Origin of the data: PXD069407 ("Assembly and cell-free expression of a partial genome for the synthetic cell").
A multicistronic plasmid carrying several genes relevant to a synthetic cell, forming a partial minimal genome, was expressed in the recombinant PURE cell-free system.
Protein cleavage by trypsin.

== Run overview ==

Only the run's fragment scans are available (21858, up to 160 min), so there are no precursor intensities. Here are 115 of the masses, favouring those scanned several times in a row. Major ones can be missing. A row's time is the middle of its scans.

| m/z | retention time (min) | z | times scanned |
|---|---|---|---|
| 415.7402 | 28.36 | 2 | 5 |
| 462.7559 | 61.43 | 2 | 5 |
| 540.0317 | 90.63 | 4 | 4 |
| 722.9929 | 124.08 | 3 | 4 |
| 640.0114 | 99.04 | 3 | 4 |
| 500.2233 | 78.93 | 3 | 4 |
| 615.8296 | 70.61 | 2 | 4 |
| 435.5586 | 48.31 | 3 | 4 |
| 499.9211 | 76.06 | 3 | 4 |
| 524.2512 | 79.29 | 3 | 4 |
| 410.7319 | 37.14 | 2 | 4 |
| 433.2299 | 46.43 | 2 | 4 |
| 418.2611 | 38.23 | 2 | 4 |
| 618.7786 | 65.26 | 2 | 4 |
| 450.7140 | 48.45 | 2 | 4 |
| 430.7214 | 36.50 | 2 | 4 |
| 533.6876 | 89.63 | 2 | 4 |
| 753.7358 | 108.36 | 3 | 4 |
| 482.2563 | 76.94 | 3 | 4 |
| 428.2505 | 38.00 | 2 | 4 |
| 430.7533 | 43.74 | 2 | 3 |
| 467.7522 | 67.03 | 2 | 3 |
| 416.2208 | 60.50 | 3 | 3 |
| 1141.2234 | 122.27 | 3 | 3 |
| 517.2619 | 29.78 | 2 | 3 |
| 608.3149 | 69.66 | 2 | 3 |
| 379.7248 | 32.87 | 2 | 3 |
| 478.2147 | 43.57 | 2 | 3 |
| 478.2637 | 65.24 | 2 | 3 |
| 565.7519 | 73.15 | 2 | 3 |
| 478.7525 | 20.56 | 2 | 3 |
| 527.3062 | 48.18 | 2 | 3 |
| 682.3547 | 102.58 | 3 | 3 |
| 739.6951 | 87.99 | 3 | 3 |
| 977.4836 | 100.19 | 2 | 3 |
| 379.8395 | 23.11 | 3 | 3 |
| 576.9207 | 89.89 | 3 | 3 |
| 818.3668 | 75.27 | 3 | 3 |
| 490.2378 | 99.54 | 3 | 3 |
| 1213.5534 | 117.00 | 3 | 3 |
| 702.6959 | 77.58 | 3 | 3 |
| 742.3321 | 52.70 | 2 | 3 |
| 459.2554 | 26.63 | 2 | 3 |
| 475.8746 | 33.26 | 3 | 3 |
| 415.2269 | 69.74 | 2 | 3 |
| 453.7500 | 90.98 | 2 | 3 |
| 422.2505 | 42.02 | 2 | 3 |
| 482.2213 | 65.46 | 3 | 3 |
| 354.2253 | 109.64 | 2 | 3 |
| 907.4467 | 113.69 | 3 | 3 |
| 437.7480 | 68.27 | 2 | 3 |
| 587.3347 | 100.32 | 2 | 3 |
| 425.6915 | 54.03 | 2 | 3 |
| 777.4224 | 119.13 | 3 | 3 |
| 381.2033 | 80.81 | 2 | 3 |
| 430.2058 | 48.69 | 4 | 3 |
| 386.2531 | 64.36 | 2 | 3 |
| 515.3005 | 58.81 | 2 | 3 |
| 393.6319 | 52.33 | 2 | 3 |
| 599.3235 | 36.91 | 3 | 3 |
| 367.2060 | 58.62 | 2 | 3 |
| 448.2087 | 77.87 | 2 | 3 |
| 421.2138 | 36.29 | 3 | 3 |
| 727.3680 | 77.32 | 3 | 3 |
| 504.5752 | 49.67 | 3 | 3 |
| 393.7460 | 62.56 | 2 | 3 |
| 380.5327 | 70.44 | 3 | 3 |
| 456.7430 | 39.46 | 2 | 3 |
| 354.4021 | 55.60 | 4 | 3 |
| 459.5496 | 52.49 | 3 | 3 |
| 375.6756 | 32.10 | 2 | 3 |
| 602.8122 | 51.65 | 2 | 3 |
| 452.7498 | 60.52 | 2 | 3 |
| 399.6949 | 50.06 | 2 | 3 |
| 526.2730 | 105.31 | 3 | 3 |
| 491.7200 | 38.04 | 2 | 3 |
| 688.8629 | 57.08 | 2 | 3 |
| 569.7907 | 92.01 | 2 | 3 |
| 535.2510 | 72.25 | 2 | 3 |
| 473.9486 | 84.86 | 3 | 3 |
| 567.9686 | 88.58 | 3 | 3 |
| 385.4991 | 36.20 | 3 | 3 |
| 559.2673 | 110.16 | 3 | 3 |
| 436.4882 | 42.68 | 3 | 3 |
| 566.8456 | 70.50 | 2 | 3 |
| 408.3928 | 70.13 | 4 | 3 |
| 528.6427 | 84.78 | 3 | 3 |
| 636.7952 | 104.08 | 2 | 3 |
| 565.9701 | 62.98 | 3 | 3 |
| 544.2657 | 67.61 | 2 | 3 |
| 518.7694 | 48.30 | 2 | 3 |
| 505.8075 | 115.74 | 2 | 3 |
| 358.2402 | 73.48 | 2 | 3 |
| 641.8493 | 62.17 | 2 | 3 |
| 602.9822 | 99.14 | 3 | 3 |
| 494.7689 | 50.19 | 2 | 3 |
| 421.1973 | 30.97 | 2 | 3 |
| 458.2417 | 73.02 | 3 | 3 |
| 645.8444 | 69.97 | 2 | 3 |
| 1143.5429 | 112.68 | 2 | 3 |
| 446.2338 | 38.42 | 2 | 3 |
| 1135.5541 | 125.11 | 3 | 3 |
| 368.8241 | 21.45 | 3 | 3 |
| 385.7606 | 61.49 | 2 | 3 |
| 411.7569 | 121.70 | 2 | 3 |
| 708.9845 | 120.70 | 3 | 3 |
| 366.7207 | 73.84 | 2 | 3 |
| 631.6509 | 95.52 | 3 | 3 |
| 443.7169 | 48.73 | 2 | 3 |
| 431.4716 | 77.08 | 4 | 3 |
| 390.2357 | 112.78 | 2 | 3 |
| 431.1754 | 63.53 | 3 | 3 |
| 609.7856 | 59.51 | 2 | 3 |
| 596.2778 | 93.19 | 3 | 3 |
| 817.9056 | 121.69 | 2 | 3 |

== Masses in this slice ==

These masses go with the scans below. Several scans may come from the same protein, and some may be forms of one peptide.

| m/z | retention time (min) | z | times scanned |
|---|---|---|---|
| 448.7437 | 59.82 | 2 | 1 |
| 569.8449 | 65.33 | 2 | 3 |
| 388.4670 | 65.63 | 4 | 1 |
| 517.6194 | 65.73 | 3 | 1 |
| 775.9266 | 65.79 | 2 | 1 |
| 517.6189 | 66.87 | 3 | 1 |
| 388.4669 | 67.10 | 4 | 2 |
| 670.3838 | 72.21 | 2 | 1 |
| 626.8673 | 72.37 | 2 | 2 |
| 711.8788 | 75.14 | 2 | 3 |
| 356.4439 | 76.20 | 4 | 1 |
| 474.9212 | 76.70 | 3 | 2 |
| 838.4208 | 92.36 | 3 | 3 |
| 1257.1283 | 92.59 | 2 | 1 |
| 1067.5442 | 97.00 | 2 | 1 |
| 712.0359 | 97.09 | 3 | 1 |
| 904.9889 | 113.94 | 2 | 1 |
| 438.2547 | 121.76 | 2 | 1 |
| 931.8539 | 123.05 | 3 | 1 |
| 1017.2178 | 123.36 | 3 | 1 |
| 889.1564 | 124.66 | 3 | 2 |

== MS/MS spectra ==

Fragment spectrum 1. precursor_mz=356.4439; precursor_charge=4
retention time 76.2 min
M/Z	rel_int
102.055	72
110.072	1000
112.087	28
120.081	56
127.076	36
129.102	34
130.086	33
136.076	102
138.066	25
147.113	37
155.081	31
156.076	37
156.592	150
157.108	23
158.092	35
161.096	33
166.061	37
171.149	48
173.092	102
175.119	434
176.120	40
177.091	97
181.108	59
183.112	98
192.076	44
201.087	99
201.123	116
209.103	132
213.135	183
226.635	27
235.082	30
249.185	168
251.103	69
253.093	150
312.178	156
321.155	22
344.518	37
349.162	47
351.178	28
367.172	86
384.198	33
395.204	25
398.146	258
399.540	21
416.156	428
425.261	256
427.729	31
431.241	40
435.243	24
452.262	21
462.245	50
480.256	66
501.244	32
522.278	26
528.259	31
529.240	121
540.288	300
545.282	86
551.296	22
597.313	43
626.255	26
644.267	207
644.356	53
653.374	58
Peak assignments: y1 +K (147.11) | y3 +HF (431.24) | y4 +N (545.28) | y5 +V (644.36) | b2 +AH (209.10) | b4 +GT (367.17) | b5 +I (480.26) | b6 +A (551.30) | y1-H2O (129.10) | y1-NH3 (130.09) | y4-NH3 (528.26) | y7-H2O++ (427.73) | b4-H2O (349.16) | b5-H2O (462.25) | a2 (181.11) | a5 (452.26) | int. VNH (351.18) | E immonium (102.06) | H immonium (110.07) | F immonium (120.08)
First choice: AHGTIAEVVNHFK
Reliability: 99%

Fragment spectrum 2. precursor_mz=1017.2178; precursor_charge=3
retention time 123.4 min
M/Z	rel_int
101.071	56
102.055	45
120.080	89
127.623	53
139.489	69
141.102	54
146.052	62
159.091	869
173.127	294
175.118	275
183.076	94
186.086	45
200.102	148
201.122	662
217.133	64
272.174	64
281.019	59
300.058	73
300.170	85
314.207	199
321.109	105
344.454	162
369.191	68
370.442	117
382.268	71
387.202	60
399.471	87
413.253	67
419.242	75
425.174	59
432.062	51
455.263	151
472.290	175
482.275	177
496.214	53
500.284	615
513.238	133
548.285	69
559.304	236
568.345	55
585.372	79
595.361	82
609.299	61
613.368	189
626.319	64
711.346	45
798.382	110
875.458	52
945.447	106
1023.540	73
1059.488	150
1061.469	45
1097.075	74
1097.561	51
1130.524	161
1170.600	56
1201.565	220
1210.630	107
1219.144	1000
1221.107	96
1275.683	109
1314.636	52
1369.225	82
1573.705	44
Peak assignments: y1 +R (175.12) | y4 +RNN (559.30) | y17++ (1023.54) | y18++ +F (1097.08) | y19++ +F (1170.60) | y20++ +P (1219.14) | y21++ +I (1275.68) | b2 +SL (201.12) | b3 +L (314.21) | b4 +W (500.28) | b5 +I (613.37) | y20-NH3++ (1210.63) | b4-H2O (482.28) | b5-H2O (595.36) | a2 (173.13) | a4 (472.29) | a5 (585.37) | int. GQ (186.09) | int. LW-CO (272.17) | int. LW (300.17) | int. LLW (413.25) | Q immonium (101.07) | F immonium (120.08) | W immonium (159.09)
First choice: SLLWIPFFGQLYWLTGNLLIDRNNR
Reliability: 90%

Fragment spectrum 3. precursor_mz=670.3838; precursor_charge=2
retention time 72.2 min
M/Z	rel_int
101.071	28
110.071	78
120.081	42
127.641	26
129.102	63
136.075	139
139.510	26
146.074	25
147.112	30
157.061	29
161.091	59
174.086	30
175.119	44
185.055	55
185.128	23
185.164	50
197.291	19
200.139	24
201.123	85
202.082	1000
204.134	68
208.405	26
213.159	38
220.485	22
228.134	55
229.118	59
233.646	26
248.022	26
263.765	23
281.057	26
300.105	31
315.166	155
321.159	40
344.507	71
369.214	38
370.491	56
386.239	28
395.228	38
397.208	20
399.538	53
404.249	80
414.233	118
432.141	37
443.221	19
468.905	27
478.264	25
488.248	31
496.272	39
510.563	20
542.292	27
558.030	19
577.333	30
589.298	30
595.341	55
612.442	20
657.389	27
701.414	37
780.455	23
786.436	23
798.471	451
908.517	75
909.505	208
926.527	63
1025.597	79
Peak assignments: y1 +K (147.11) | y2 +G (204.13) | y4 +TV (404.25) | y7 +PTV (701.41) | y8 +P (798.47) | y9 +Q (926.53) | y10 +V (1025.60) | b2 +SN (202.08) | b3 +I (315.17) | b4 +V (414.23) | b5 +Q (542.29) | y1-H2O (129.10) | y4-H2O (386.24) | y8-H2O (780.46) | y9-H2O (908.52) | y9-NH3 (909.51) | b2-NH3 (185.06) | b4-NH3 (397.21) | a2 (174.09) | int. IV-CO (185.16) | int. NI-CO (200.14) | int. TV (201.12) | int. IV (213.16) | int. NI (228.13) | int. PPTV (395.23) | int. PPTVT (496.27) | int. PPTVTV (595.34) | Q immonium (101.07)
First choice: SNIVQPPTVTVGK
Reliability: 99%

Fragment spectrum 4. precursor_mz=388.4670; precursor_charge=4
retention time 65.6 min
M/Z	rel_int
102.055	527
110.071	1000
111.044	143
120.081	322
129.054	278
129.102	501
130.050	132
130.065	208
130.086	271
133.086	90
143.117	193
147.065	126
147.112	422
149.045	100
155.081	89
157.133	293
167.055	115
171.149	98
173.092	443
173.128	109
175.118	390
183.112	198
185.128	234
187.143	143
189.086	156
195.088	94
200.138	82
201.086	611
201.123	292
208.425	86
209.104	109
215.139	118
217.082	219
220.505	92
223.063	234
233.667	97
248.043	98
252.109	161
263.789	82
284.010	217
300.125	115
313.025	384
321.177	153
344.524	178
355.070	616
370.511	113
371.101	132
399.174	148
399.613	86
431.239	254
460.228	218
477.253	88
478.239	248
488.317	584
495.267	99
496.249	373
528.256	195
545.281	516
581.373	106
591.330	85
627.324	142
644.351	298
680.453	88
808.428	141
Compared with scan 1, the neutral mass is about 128.09 Da heavier. Shared peaks include that scan's y1, y3, y4 and y5. Shifted by that mass: scan 1's b4 to 495.27 (b5 here).
Peak assignments: y1 +K (147.11) | y3 +HF (431.24) | y4 +N (545.28) | y5 +V (644.35) | b2 +KA (200.14) | b5 +HGT (495.27) | b8 +IAE (808.43) | y1-H2O (129.10) | y1-NH3 (130.09) | y4-NH3 (528.26) | y5-NH3 (627.32) | b2-NH3 (183.11) | b5-H2O (477.25) | b5-NH3 (478.24) | b6-NH3 (591.33) | int. NHF (399.17) | E immonium (102.06) | H immonium (110.07) | F immonium (120.08)
First choice: KAHGTIAEVVNHFK
Reliability: 99%

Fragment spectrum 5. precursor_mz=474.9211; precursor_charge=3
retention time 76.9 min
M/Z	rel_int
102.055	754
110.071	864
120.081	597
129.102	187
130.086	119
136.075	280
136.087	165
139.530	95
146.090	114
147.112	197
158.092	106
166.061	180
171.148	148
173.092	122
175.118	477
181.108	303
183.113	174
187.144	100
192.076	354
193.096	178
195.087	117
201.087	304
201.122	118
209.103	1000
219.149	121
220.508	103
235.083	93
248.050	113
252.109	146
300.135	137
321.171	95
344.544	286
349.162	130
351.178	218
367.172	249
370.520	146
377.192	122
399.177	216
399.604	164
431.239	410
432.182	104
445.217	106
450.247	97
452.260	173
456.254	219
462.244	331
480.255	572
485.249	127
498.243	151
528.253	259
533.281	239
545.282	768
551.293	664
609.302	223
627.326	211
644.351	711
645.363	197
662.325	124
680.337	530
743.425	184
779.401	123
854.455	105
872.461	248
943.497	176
The same neutral mass as scan 1, in a different charge state. Shared peaks include scan 1's b2, b4, b5, b6, y1, y3, y4 and y5.
Peak assignments: y1 +K (147.11) | y3 +HF (431.24) | y4 +N (545.28) | y5 +V (644.35) | y6 +V (743.43) | y7 +E (872.46) | y8 +A (943.50) | b2 +AH (209.10) | b4 +GT (367.17) | b5 +I (480.26) | b6 +A (551.29) | b7 +E (680.34) | b8 +V (779.40) | y1-H2O (129.10) | y1-NH3 (130.09) | y4-NH3 (528.25) | y5-NH3 (627.33) | y7-H2O (854.46) | b4-H2O (349.16) | b5-H2O (462.24) | b6-H2O (533.28) | b7-H2O (662.33) | a2 (181.11) | a5 (452.26) | int. AE-CO (173.09) | int. HG (195.09) | int. AE (201.09) | int. NH (252.11) | int. VNH (351.18) | int. NHF (399.18) | int. VVNH (450.25) | int. VNHF (498.24) | E immonium (102.06) | H immonium (110.07) | F immonium (120.08)
First choice: AHGTIAEVVNHFK
Reliability: 99%

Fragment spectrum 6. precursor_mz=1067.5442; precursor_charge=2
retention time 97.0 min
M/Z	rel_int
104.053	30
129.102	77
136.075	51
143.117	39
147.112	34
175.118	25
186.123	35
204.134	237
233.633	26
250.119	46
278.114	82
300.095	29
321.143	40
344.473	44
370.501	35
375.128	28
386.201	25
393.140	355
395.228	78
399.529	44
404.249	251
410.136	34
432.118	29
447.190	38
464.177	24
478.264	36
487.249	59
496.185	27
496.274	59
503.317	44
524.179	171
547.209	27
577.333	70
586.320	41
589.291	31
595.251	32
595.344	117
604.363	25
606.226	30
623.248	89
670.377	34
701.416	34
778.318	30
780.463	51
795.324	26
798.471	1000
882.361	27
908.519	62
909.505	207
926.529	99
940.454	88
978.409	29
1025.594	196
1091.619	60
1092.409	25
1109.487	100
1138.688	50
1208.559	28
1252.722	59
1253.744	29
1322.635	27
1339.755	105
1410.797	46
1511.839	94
Against scan 3, this peptide measures about 794.32 Da heavier. Recurring here: that scan's y1, y2, y4, y7, y8, y9 and y10. Shifted by that mass: that scan's b3 to 1109.49 (b10 here), b4 to 1208.56 (b11 here).
Peak assignments: y1 +K (147.11) | y2 +G (204.13) | y4 +TV (404.25) | y5 +V (503.32) | y6 +T (604.36) | y7 +P (701.42) | y8 +P (798.47) | y9 +Q (926.53) | y10 +V (1025.59) | y11 +I (1138.69) | y12 +N (1252.72) | y13 +S (1339.76) | y13++ (670.38) | y14 +A (1410.80) | y15 +T (1511.84) | b2 +NY (278.11) | b3 +D (393.14) | b4 +M (524.18) | b5 +V (623.25) | b7 +TA (795.32) | b8 +S (882.36) | b10 +NI (1109.49) | b11 +V (1208.56) | y1-H2O (129.10) | y2-H2O (186.12) | y8-H2O (780.46) | y9-H2O (908.52) | y9-NH3 (909.51) | b3-H2O (375.13) | b5-NH3 (606.23) | a2 (250.12) | a4 (496.19) | a5 (595.25) | int. ASNI (386.20) | int. PPTV (395.23) | int. YDM (410.14) | int. DMVT (447.19) | int. PPTVT (496.27) | int. PPTVTV (595.34) | M immonium (104.05) | Y immonium (136.08)
First choice: NYDMVTASNIVQPPTVTVGK
Reliability: 99%

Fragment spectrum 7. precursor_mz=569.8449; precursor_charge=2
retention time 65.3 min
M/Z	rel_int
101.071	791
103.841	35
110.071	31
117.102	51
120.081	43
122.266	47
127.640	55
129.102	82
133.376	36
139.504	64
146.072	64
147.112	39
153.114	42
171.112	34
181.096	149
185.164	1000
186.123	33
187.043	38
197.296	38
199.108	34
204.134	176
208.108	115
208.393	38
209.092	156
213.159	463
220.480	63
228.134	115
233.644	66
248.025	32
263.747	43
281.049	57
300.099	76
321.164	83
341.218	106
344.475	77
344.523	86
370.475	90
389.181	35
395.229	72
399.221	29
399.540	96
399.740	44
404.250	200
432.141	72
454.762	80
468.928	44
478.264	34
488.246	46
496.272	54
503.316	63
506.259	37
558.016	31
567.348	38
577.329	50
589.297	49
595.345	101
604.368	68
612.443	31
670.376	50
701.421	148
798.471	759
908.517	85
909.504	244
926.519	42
Relative to scan 3, this peptide measures about 201.08 Da lighter. Shared peaks include that scan's y1, y2, y4, y7, y8 and y9. Shifted by that mass: that scan's b4 to 213.16 (b2 here), b5 to 341.22 (b3 here).
Peak assignments: y1 +K (147.11) | y2 +G (204.13) | y4 +TV (404.25) | y5 +V (503.32) | y6 +T (604.37) | y7 +P (701.42) | y8 +P (798.47) | y8++ (399.74) | y9 +Q (926.52) | b2 +IV (213.16) | b3 +Q (341.22) | y1-H2O (129.10) | y2-H2O (186.12) | y9-H2O (908.52) | y9-NH3 (909.50) | y9-H2O++ (454.76) | a2 (185.16) | int. PT-CO (171.11) | int. PT-H2O (181.10) | int. PT (199.11) | int. VQ (228.13) | int. PPTV (395.23) | int. PTVT (399.22) | int. PPTVT (496.27) | int. PPTVTV (595.35) | Q immonium (101.07)
First choice: IVQPPTVTVGK
Reliability: 99%

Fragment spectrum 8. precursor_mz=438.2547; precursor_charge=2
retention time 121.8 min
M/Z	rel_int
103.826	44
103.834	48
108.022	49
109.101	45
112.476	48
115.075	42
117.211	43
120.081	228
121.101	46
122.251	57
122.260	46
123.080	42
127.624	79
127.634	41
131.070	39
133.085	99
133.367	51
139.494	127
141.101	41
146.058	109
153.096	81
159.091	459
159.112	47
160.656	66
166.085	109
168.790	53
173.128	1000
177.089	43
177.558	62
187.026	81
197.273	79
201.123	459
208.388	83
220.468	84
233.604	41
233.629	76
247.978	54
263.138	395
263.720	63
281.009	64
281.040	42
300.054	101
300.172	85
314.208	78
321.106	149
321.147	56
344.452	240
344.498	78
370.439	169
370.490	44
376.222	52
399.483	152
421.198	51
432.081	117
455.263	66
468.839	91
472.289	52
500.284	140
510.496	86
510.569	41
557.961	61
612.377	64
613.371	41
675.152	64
Compared with scan 2, this peptide measures about 2174.14 Da lighter. Recurring here: scan 2's b2, b3, b4 and b5.
Peak assignments: y1 +F (166.09) | y2 +P (263.14) | y3 +I (376.22) | b2 +SL (201.12) | b3 +L (314.21) | b4 +W (500.28) | b5 +I (613.37) | a2 (173.13) | a4 (472.29) | int. LW (300.17) | F immonium (120.08) | W immonium (159.09)
First choice: SLLWIPF
Reliability: 90%

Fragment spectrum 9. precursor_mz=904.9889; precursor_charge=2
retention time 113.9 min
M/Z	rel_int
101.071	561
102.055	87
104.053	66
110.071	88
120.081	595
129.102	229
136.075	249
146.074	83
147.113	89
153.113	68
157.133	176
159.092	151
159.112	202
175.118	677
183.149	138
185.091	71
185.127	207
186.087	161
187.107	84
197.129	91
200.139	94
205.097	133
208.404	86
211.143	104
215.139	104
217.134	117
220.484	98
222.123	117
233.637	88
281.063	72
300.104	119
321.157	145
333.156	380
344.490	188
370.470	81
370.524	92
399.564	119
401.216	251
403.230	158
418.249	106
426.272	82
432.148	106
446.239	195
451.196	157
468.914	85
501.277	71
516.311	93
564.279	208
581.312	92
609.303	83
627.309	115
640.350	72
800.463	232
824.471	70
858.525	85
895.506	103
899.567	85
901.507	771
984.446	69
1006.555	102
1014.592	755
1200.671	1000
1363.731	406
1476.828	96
Peak assignments: y1 +R (175.12) | y3 +ID (403.23) | y4 +L (516.31) | y7 +GNL (800.46) | y8 +T (901.51) | y9 +L (1014.59) | y10 +W (1200.67) | y11 +Y (1363.73) | y12 +L (1476.83) | b2 +FG (205.10) | b3 +Q (333.16) | b4 +L (446.24) | b5 +Y (609.30) | int. GQ (186.09) | int. LT-H2O (197.13) | int. LT (215.14) | int. WLT (401.22) | int. YWLT (564.28) | Q immonium (101.07) | F immonium (120.08) | Y immonium (136.08) | W immonium (159.09)
First choice: FGQLYWLTGNLLIDR
Reliability: 99%

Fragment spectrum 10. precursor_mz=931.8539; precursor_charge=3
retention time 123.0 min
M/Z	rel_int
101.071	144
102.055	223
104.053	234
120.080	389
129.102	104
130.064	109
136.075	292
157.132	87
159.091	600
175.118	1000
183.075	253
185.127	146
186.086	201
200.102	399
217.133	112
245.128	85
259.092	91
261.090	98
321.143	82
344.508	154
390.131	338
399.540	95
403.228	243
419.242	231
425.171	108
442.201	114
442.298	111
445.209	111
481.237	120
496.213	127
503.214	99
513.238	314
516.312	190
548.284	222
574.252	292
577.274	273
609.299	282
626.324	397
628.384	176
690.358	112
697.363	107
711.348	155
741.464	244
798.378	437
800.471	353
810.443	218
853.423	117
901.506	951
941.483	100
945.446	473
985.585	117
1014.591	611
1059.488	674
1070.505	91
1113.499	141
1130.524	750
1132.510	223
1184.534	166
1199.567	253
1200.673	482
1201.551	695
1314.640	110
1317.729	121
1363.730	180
Against scan 9, the neutral mass is about 984.58 Da heavier. Shared peaks include that scan's y1, y3, y4, y8, y9, y10 and y11. Shifted by that mass: that scan's b3 to 1317.73 (b11 here).
Peak assignments: y1 +R (175.12) | y3 +ID (403.23) | y4 +L (516.31) | y8 (901.51) | y9 +L (1014.59) | y10 +W (1200.67) | y11 +Y (1363.73) | b4 (442.30) | b5 +W (628.38) | b6 +I (741.46) | b8 +PF (985.59) | b11 +FGQ (1317.73) | int. PFFGQ (577.27) | int. PFFGQL (690.36) | Q immonium (101.07) | F immonium (120.08) | Y immonium (136.08) | W immonium (159.09)
First choice: KSLLWIPFFGQLYWLTGNLLIDR
Reliability: 99%

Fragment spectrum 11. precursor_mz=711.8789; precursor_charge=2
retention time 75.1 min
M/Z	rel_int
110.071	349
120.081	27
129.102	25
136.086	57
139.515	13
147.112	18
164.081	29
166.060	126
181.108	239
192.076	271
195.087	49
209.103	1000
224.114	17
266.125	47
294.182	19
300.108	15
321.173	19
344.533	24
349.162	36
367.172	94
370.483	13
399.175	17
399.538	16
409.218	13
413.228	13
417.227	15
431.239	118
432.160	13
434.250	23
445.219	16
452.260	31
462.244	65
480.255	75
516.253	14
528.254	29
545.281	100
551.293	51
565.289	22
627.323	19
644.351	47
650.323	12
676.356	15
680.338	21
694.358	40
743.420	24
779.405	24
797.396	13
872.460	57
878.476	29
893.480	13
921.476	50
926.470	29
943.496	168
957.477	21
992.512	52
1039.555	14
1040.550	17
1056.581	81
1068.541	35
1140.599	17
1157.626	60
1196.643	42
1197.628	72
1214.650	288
The same neutral mass as scan 5, in a different charge state, but 2 min earlier. Shared peaks include that scan's b8, y1, y3, y4, y5, y6, y7 and y8.
Peak assignments: y1 +K (147.11) | y2 +F (294.18) | y3 +H (431.24) | y4 +N (545.28) | y5 +V (644.35) | y6 +V (743.42) | y7 +E (872.46) | y8 +A (943.50) | y9 +I (1056.58) | y10 +T (1157.63) | y11 +G (1214.65) | y12++ +H (676.36) | b2 +AH (209.10) | b3 +G (266.13) | b4 +T (367.17) | b5 +I (480.26) | b6 +A (551.29) | b7 +E (680.34) | b8 +V (779.41) | b9 +V (878.48) | b10 +N (992.51) | b11++ +H (565.29) | y1-H2O (129.10) | y3-H2O (413.23) | y4-NH3 (528.25) | y5-NH3 (627.32) | y8-NH3 (926.47) | y9-NH3 (1039.56) | y10-NH3 (1140.60) | y11-H2O (1196.64) | y11-NH3 (1197.63) | b4-H2O (349.16) | b5-H2O (462.24) | a2 (181.11) | a5 (452.26) | int. HG (195.09) | int. NHF (399.18) | int. HGTI (409.22) | H immonium (110.07) | F immonium (120.08) | y9-NH3 isotope (1040.55)
First choice: AHGTIAEVVNHFK
Reliability: 99%

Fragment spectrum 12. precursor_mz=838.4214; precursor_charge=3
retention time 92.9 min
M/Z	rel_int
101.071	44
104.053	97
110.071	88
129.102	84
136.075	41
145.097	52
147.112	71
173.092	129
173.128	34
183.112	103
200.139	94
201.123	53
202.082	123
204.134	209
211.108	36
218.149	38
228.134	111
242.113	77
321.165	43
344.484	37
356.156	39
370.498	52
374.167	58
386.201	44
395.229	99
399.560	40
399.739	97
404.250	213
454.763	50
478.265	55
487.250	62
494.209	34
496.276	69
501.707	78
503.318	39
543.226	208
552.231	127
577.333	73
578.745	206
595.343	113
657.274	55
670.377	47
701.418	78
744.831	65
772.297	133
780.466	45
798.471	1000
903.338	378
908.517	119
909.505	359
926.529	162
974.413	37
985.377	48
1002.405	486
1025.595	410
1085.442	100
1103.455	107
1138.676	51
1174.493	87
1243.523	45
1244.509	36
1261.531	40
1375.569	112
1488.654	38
Against scan 6, this peptide measures about 379.17 Da heavier. The peaks in common include scan 6's y4, y5, y7, y8, y9, y10, y11 and y13++. Shifted by that mass: that scan's b2 to 657.27 (b5 here), b3 to 772.30 (b6 here), b4 to 903.34 (b7 here), b5 to 1002.41 (b8 here), b7 to 1174.49 (b10 here).
Peak assignments: y1 +K (147.11) | y2 +G (204.13) | y4 +TV (404.25) | y5 +V (503.32) | y7 +PT (701.42) | y8 +P (798.47) | y8++ (399.74) | y9 +Q (926.53) | y10 +V (1025.60) | y11 +I (1138.68) | y13++ +SN (670.38) | b4 (494.21) | b5 +Y (657.27) | b6 +D (772.30) | b7 +M (903.34) | b8 +V (1002.41) | b8++ (501.71) | b9 +T (1103.46) | b9++ (552.23) | b10 +A (1174.49) | b11 +S (1261.53) | b12 +N (1375.57) | b13 +I (1488.65) | b13++ (744.83) | y1-H2O (129.10) | y8-H2O (780.47) | y9-H2O (908.52) | y9-NH3 (909.51) | y9-H2O++ (454.76) | b8-NH3 (985.38) | b9-H2O (1085.44) | b9-H2O++ (543.23) | b10-H2O++ (578.75) | b11-H2O (1243.52) | b11-NH3 (1244.51) | a8 (974.41) | int. TA-CO (145.10) | int. TA (173.09) | int. VT-CO (173.13) | int. VT-H2O (183.11) | int. NI-CO (200.14) | int. VT (201.12) | int. SN (202.08) | int. NI (228.13) | int. TASN (374.17) | int. ASNI (386.20) | int. PPTV (395.23) | int. PPTVT (496.28) | int. PPTVTV (595.34) | Q immonium (101.07) | M immonium (104.05) | H immonium (110.07) | Y immonium (136.08)
First choice: HQNNYDMVTASNIVQPPTVTVGK
Reliability: 99%

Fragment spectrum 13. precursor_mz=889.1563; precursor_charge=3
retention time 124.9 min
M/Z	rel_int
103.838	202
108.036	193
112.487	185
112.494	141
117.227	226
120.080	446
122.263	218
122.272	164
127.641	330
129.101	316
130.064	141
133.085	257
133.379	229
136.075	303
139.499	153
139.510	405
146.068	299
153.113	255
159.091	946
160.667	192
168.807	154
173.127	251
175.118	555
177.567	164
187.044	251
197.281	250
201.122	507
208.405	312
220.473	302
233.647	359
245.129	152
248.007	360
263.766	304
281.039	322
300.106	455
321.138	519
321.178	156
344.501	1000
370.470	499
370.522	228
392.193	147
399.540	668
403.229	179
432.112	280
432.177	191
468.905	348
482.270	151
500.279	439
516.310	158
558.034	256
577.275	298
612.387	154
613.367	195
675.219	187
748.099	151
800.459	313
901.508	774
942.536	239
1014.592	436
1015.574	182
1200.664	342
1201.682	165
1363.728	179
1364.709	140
Against scan 10, this peptide measures about 128.09 Da lighter. The peaks in common include scan 10's y1, y3, y4, y8, y9, y10 and y11. Shifted by that mass: scan 10's b5 to 500.28 (b4 here), b6 to 613.37 (b5 here).
Peak assignments: y1 +R (175.12) | y3 +ID (403.23) | y4 +L (516.31) | y7 +GNL (800.46) | y8 +T (901.51) | y9 +L (1014.59) | y10 +W (1200.66) | y11 +Y (1363.73) | b2 +SL (201.12) | b4 +LW (500.28) | b5 +I (613.37) | b4-H2O (482.27) | a2 (173.13) | int. PFF (392.19) | int. PFFGQ (577.28) | F immonium (120.08) | Y immonium (136.08) | W immonium (159.09)
First choice: SLLWIPFFGQLYWLTGNLLIDR
Reliability: 99%

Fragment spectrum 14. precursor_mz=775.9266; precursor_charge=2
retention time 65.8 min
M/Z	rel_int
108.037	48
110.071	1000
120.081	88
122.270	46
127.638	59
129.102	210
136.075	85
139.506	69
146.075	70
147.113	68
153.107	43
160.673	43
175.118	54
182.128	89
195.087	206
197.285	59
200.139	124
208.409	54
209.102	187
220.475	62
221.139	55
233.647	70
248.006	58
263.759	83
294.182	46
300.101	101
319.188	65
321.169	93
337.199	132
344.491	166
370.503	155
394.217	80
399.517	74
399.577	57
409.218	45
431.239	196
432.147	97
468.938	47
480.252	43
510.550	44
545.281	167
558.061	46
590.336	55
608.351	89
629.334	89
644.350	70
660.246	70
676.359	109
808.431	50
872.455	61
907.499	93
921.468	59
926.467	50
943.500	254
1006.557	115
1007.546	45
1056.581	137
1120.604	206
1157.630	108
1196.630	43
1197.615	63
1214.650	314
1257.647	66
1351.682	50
Same neutral mass as scan 4, in a different charge state and at about the same time. The peaks in common include that scan's b2, b8, y1, y3, y4 and y5.
Peak assignments: y1 +K (147.11) | y2 +F (294.18) | y3 +H (431.24) | y4 +N (545.28) | y5 +V (644.35) | y7 +EV (872.46) | y8 +A (943.50) | y9 +I (1056.58) | y10 +T (1157.63) | y11 +G (1214.65) | y12++ +H (676.36) | b2 +KA (200.14) | b3 +H (337.20) | b4 +G (394.22) | b6 +TI (608.35) | b8 +AE (808.43) | b9 +V (907.50) | b10 +V (1006.56) | b11 +N (1120.60) | b12++ +H (629.33) | y1-H2O (129.10) | y8-NH3 (926.47) | y11-H2O (1196.63) | y11-NH3 (1197.62) | b2-H2O (182.13) | b3-H2O (319.19) | b6-H2O (590.34) | int. HG (195.09) | int. AH (209.10) | int. HGTI (409.22) | H immonium (110.07) | F immonium (120.08)
First choice: KAHGTIAEVVNHFK
Reliability: 99%

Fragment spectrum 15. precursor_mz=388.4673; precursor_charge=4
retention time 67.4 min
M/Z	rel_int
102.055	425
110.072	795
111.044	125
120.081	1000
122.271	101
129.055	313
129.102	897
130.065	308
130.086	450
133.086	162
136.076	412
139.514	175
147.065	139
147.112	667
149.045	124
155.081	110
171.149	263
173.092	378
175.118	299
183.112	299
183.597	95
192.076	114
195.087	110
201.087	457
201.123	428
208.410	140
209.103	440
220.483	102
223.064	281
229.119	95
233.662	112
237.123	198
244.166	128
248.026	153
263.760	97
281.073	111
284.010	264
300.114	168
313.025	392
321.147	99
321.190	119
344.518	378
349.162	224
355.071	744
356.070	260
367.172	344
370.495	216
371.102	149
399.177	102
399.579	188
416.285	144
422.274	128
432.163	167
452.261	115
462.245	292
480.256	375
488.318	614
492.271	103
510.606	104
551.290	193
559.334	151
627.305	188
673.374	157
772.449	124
Relative to scan 1, this peptide measures about 128.09 Da heavier. Recurring here: scan 1's b2, b4, b5, b6 and y1. Moved by the same mass: scan 1's y3 to 559.33 (y4 here), y4 to 673.37 (y5 here), y5 to 772.45 (y6 here).
Peak assignments: y1 +K (147.11) | y3 +FK (422.27) | y4 +H (559.33) | y5 +N (673.37) | y6 +V (772.45) | b2 +AH (209.10) | b4 +GT (367.17) | b5 +I (480.26) | b6 +A (551.29) | y1-H2O (129.10) | y1-NH3 (130.09) | y8-NH3++ (492.27) | b4-H2O (349.16) | b5-H2O (462.25) | a5 (452.26) | int. NHF (399.18) | E immonium (102.06) | H immonium (110.07) | F immonium (120.08)
First choice: AHGTIAEVVNHFKK
Reliability: 99%

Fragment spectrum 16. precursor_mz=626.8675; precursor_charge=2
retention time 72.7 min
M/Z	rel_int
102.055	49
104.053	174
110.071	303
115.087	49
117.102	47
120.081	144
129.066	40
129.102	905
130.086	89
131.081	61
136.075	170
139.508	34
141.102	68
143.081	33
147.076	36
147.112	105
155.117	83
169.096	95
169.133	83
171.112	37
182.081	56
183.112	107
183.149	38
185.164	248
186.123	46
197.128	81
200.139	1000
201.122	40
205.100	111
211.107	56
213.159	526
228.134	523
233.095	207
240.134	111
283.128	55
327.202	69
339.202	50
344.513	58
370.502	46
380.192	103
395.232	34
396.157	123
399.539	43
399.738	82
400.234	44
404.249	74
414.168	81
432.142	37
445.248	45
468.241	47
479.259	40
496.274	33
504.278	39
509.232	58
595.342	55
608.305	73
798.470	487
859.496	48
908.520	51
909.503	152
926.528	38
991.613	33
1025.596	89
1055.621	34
Compared with scan 3, the neutral mass is about 87.03 Da lighter. Shared peaks include that scan's y1, y4, y8, y9 and y10. Moved by the same mass: scan 3's b3 to 228.13 (b2 here), b4 to 327.20 (b3 here).
Peak assignments: y1 +K (147.11) | y4 +TVG (404.25) | y8 (798.47) | y8++ (399.74) | y9 +Q (926.53) | y10 +V (1025.60) | b2 +NI (228.13) | b3 +V (327.20) | y1-H2O (129.10) | y1-NH3 (130.09) | y2-H2O (186.12) | y9-H2O (908.52) | y9-NH3 (909.50) | b2-NH3 (211.11) | a2 (200.14) | int. PPTVT (496.27) | int. PPTVTV (595.34)
First choice: NIVQPPTVTVGK
Reliability: 85%
Lower-ranked matches: something else, probability 15%

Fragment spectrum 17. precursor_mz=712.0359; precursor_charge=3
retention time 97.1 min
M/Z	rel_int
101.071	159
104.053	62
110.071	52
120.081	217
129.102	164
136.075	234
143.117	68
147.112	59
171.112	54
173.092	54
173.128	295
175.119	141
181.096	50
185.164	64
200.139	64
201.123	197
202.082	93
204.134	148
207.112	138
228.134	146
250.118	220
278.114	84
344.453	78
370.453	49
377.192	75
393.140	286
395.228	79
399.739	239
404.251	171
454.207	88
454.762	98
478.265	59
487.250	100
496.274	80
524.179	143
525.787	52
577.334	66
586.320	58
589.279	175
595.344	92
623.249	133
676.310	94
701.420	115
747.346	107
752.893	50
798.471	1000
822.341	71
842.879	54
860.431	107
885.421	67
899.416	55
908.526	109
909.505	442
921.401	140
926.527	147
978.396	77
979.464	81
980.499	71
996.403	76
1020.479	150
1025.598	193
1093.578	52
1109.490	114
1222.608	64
Same neutral mass as scan 6, at another charge and at about the same time. The peaks in common include that scan's b10, y1, y2, y4, y7, y8, y9 and y10.
Peak assignments: y1 +K (147.11) | y2 +G (204.13) | y4 +TV (404.25) | y7 +PTV (701.42) | y8 +P (798.47) | y8++ (399.74) | y9 +Q (926.53) | y10 +V (1025.60) | b2 +NY (278.11) | b3 +D (393.14) | b4 +M (524.18) | b5 +V (623.25) | b9 (996.40) | b10 +I (1109.49) | y1-H2O (129.10) | y9-H2O (908.53) | y9-NH3 (909.51) | y9-H2O++ (454.76) | b9-H2O (978.40) | a2 (250.12) | int. TA (173.09) | int. VT-CO (173.13) | int. NI-CO (200.14) | int. VT (201.12) | int. SN (202.08) | int. NI (228.13) | int. PPTV (395.23) | int. PPTVT (496.27) | int. PPTVTV (595.34) | Q immonium (101.07) | M immonium (104.05) | Y immonium (136.08)
First choice: NYDMVTASNIVQPPTVTVGK
Reliability: 99%

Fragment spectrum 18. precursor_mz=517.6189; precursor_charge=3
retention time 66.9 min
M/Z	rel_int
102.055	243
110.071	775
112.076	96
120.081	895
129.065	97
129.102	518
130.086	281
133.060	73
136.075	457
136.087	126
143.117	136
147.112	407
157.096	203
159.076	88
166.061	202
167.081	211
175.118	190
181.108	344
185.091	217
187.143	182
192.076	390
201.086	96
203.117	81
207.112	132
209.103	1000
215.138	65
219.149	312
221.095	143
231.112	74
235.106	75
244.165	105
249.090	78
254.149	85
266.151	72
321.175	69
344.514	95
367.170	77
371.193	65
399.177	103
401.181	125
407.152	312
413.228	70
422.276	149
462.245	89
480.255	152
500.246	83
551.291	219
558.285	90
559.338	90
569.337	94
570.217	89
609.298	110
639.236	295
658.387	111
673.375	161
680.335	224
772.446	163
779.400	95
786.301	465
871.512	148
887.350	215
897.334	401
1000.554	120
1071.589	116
Same neutral mass as scan 15, at another charge. Recurring here: scan 15's b4, b5, b6, y1, y3, y4, y5 and y6.
Peak assignments: y1 +K (147.11) | y3 +FK (422.28) | y4 +H (559.34) | y5 +N (673.38) | y6 +V (772.45) | y7 +V (871.51) | y8 +E (1000.55) | y9 +A (1071.59) | b2 +AH (209.10) | b4 +GT (367.17) | b5 +I (480.26) | b6 +A (551.29) | b7 +E (680.34) | b8 +V (779.40) | y1-H2O (129.10) | y1-NH3 (130.09) | b5-H2O (462.25) | a2 (181.11) | int. GT (159.08) | int. TI-CO (187.14) | int. AE (201.09) | int. TI (215.14) | int. NHF (399.18) | int. HFK (413.23) | E immonium (102.06) | H immonium (110.07) | F immonium (120.08)
First choice: AHGTIAEVVNHFKK
Reliability: 99%

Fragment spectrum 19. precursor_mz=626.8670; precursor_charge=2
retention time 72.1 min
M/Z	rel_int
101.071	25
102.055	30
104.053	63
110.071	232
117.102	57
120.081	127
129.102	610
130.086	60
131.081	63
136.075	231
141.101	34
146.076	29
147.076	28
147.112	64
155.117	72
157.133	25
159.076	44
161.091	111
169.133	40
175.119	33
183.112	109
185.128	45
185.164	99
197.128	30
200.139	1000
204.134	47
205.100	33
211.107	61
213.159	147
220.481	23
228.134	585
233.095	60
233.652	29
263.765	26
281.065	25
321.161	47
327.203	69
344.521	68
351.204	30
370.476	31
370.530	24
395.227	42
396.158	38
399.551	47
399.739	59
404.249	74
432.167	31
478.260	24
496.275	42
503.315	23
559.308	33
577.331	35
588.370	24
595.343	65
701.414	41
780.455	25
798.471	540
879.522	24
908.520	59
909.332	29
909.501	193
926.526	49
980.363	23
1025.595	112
Same precursor as scan 16. The peaks in common include scan 16's b2, b3, y1, y4, y8, y8++, y9 and y10.
Peak assignments: y1 +K (147.11) | y2 +G (204.13) | y4 +TV (404.25) | y5 +V (503.32) | y7 +PT (701.41) | y8 +P (798.47) | y8++ (399.74) | y9 +Q (926.53) | y10 +V (1025.60) | b2 +NI (228.13) | b3 +V (327.20) | y1-H2O (129.10) | y1-NH3 (130.09) | y8-H2O (780.46) | y9-H2O (908.52) | y9-NH3 (909.50) | b2-NH3 (211.11) | a2 (200.14) | int. IV-CO (185.16) | int. IV (213.16) | int. PPTV (395.23) | int. PPTVT (496.28) | int. PPTVTV (595.34) | Q immonium (101.07)
First choice: NIVQPPTVTVGK
Reliability: 99%

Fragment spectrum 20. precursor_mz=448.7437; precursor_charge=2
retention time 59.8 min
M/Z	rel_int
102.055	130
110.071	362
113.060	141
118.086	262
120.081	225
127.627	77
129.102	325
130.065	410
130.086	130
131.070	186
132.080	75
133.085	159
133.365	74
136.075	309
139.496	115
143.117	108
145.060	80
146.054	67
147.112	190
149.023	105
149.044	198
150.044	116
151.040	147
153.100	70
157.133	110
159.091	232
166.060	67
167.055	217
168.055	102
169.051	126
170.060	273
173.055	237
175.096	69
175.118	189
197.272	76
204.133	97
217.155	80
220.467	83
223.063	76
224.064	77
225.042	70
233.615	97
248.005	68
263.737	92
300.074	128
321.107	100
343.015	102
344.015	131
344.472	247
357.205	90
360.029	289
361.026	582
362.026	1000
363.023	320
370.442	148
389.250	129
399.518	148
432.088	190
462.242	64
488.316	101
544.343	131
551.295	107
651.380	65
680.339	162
Peak assignments: y1 +V (118.09) | y2 +V (217.16) | b6 (551.30) | b7 +E (680.34) | b5-H2O (462.24) | E immonium (102.06) | H immonium (110.07)
First choice: AHGTIAEVV
Reliability: 40%
Lower-ranked matches: something else, probability 60%

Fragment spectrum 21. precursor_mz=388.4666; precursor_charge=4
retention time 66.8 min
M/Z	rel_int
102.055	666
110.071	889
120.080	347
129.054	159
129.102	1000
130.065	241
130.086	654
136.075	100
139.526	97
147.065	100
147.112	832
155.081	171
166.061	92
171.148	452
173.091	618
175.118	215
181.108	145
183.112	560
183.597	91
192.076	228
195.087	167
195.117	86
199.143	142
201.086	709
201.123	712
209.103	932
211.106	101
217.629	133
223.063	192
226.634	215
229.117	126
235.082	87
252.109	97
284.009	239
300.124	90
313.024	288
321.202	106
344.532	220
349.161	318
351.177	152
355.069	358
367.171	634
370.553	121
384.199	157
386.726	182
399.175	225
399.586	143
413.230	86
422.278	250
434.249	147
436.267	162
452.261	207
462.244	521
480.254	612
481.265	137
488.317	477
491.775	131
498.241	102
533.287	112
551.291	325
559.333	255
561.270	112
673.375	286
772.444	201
The same neutral mass as scan 18, in a different charge state and at about the same time. The peaks in common include that scan's b4, b5, b6, y1, y3, y4, y5 and y6.
Peak assignments: y1 +K (147.11) | y3 +FK (422.28) | y4 +H (559.33) | y5 +N (673.38) | y6 +V (772.44) | y6++ (386.73) | b2 +AH (209.10) | b4 +GT (367.17) | b5 +I (480.25) | b6 +A (551.29) | y1-H2O (129.10) | y1-NH3 (130.09) | y8-H2O++ (491.78) | b4-H2O (349.16) | b5-H2O (462.24) | b6-H2O (533.29) | a2 (181.11) | a5 (452.26) | int. VV-CO (171.15) | int. AE-CO (173.09) | int. HG (195.09) | int. VV (199.14) | int. AE (201.09) | int. EV-CO (201.12) | int. EV-H2O (211.11) | int. EV (229.12) | int. NH (252.11) | int. VNH (351.18) | int. NHF (399.18) | int. HFK (413.23) | int. VNHF (498.24) | E immonium (102.06) | H immonium (110.07) | F immonium (120.08)
First choice: AHGTIAEVVNHFKK
Reliability: 99%

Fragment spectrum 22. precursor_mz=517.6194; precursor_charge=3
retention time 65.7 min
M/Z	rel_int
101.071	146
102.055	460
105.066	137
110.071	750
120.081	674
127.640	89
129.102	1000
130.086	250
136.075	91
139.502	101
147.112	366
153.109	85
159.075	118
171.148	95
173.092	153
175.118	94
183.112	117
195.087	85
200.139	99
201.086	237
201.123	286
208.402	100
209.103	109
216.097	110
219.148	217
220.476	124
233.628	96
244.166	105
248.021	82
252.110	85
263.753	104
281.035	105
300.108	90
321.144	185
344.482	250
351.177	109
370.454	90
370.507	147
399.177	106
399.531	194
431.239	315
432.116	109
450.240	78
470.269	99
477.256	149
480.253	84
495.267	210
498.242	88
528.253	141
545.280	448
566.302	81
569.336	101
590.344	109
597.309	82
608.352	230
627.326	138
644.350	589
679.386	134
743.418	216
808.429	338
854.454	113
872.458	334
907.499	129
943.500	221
The same neutral mass as scan 14, at another charge and at about the same time. The peaks in common include that scan's b8, b9, y1, y3, y4, y5, y7 and y8.
Peak assignments: y1 +K (147.11) | y3 +HF (431.24) | y4 +N (545.28) | y5 +V (644.35) | y6 +V (743.42) | y7 +E (872.46) | y8 +A (943.50) | b2 +KA (200.14) | b5 +HGT (495.27) | b6 +I (608.35) | b7 +A (679.39) | b8 +E (808.43) | b9 +V (907.50) | y1-H2O (129.10) | y1-NH3 (130.09) | y4-NH3 (528.25) | y5-NH3 (627.33) | y7-H2O (854.45) | b2-NH3 (183.11) | b5-H2O (477.26) | b6-H2O (590.34) | int. GT (159.08) | int. AE-CO (173.09) | int. HG (195.09) | int. AE (201.09) | int. AH (209.10) | int. NH (252.11) | int. VNH (351.18) | int. NHF (399.18) | int. VNHF (498.24) | E immonium (102.06) | H immonium (110.07) | F immonium (120.08)
First choice: KAHGTIAEVVNHFK
Reliability: 99%

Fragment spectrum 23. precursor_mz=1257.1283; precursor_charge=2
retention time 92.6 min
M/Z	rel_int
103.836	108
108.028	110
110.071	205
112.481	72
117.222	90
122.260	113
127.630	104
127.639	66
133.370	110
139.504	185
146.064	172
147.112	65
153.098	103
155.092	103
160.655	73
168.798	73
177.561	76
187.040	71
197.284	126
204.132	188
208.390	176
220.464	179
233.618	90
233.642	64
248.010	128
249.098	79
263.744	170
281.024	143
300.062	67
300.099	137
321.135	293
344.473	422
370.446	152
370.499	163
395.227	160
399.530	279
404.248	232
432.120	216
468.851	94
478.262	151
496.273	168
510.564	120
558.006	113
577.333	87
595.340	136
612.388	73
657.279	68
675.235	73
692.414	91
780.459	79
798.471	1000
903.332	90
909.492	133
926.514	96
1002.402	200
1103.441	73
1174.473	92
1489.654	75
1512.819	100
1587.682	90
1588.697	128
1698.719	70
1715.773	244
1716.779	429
The same neutral mass as scan 12, in a different charge state and at about the same time. Recurring here: scan 12's b8, b9, b10, y1, y2, y4, y8 and y9.
Peak assignments: y1 +K (147.11) | y2 +G (204.13) | y4 +TV (404.25) | y8 (798.47) | y9 +Q (926.51) | b5 (657.28) | b7 +DM (903.33) | b8 +V (1002.40) | b9 +T (1103.44) | b10 +A (1174.47) | b14 (1587.68) | b15 +Q (1715.77) | y8-H2O (780.46) | y9-NH3 (909.49) | b2-NH3 (249.10) | b15-NH3 (1698.72) | int. PPTV (395.23) | int. PPTVT (496.27) | int. PPTVTV (595.34) | H immonium (110.07) | b14 isotope (1588.70) | b15 isotope (1716.78)
First choice: HQNNYDMVTASNIVQPPTVTVGK
Reliability: 90%

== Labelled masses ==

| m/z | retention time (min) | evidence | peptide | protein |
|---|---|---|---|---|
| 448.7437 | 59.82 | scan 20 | AHGTIAEVV (only a guess) | plsC, if the peptide is right |
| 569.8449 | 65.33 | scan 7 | IVQPPTVTVGK | plsC |
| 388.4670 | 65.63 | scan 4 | KAHGTIAEVVNHFK | plsC |
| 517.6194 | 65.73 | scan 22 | KAHGTIAEVVNHFK | plsC |
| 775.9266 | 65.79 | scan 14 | KAHGTIAEVVNHFK | plsC |
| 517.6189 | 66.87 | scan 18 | AHGTIAEVVNHFKK | plsC |
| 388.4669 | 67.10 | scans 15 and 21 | AHGTIAEVVNHFKK | plsC |
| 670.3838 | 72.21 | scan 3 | SNIVQPPTVTVGK | plsC |
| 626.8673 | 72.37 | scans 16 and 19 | NIVQPPTVTVGK | plsC |
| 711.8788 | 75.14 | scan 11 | AHGTIAEVVNHFK | plsC |
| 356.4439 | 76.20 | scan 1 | AHGTIAEVVNHFK | plsC |
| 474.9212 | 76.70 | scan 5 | AHGTIAEVVNHFK | plsC |
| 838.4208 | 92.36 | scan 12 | HQNNYDMVTASNIVQPPTVTVGK | plsC |
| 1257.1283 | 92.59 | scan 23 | HQNNYDMVTASNIVQPPTVTVGK | plsC |
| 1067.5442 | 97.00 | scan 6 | NYDMVTASNIVQPPTVTVGK | plsC |
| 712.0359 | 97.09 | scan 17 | NYDMVTASNIVQPPTVTVGK | plsC |
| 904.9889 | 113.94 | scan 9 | FGQLYWLTGNLLIDR | plsC |
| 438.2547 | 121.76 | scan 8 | SLLWIPF | plsC |
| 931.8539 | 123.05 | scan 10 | KSLLWIPFFGQLYWLTGNLLIDR | plsC |
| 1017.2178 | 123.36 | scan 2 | SLLWIPFFGQLYWLTGNLLIDRNNR | plsC |
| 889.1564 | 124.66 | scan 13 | SLLWIPFFGQLYWLTGNLLIDR | plsC |

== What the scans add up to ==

- Scans 1, 2, 3, 4, 5, 6, 7, 8, 9, 10, 11, 12, 13, 14, 15, 16, 17, 18, 19, 21, 22 and 23: 13 peptides of 1-acyl-sn-glycerol-3-phosphate acyltransferase (plsC, P26647, Escherichia coli). These scans cover residues 73-121 and 123-137 of its 245 residues. Scan 20 may belong here too.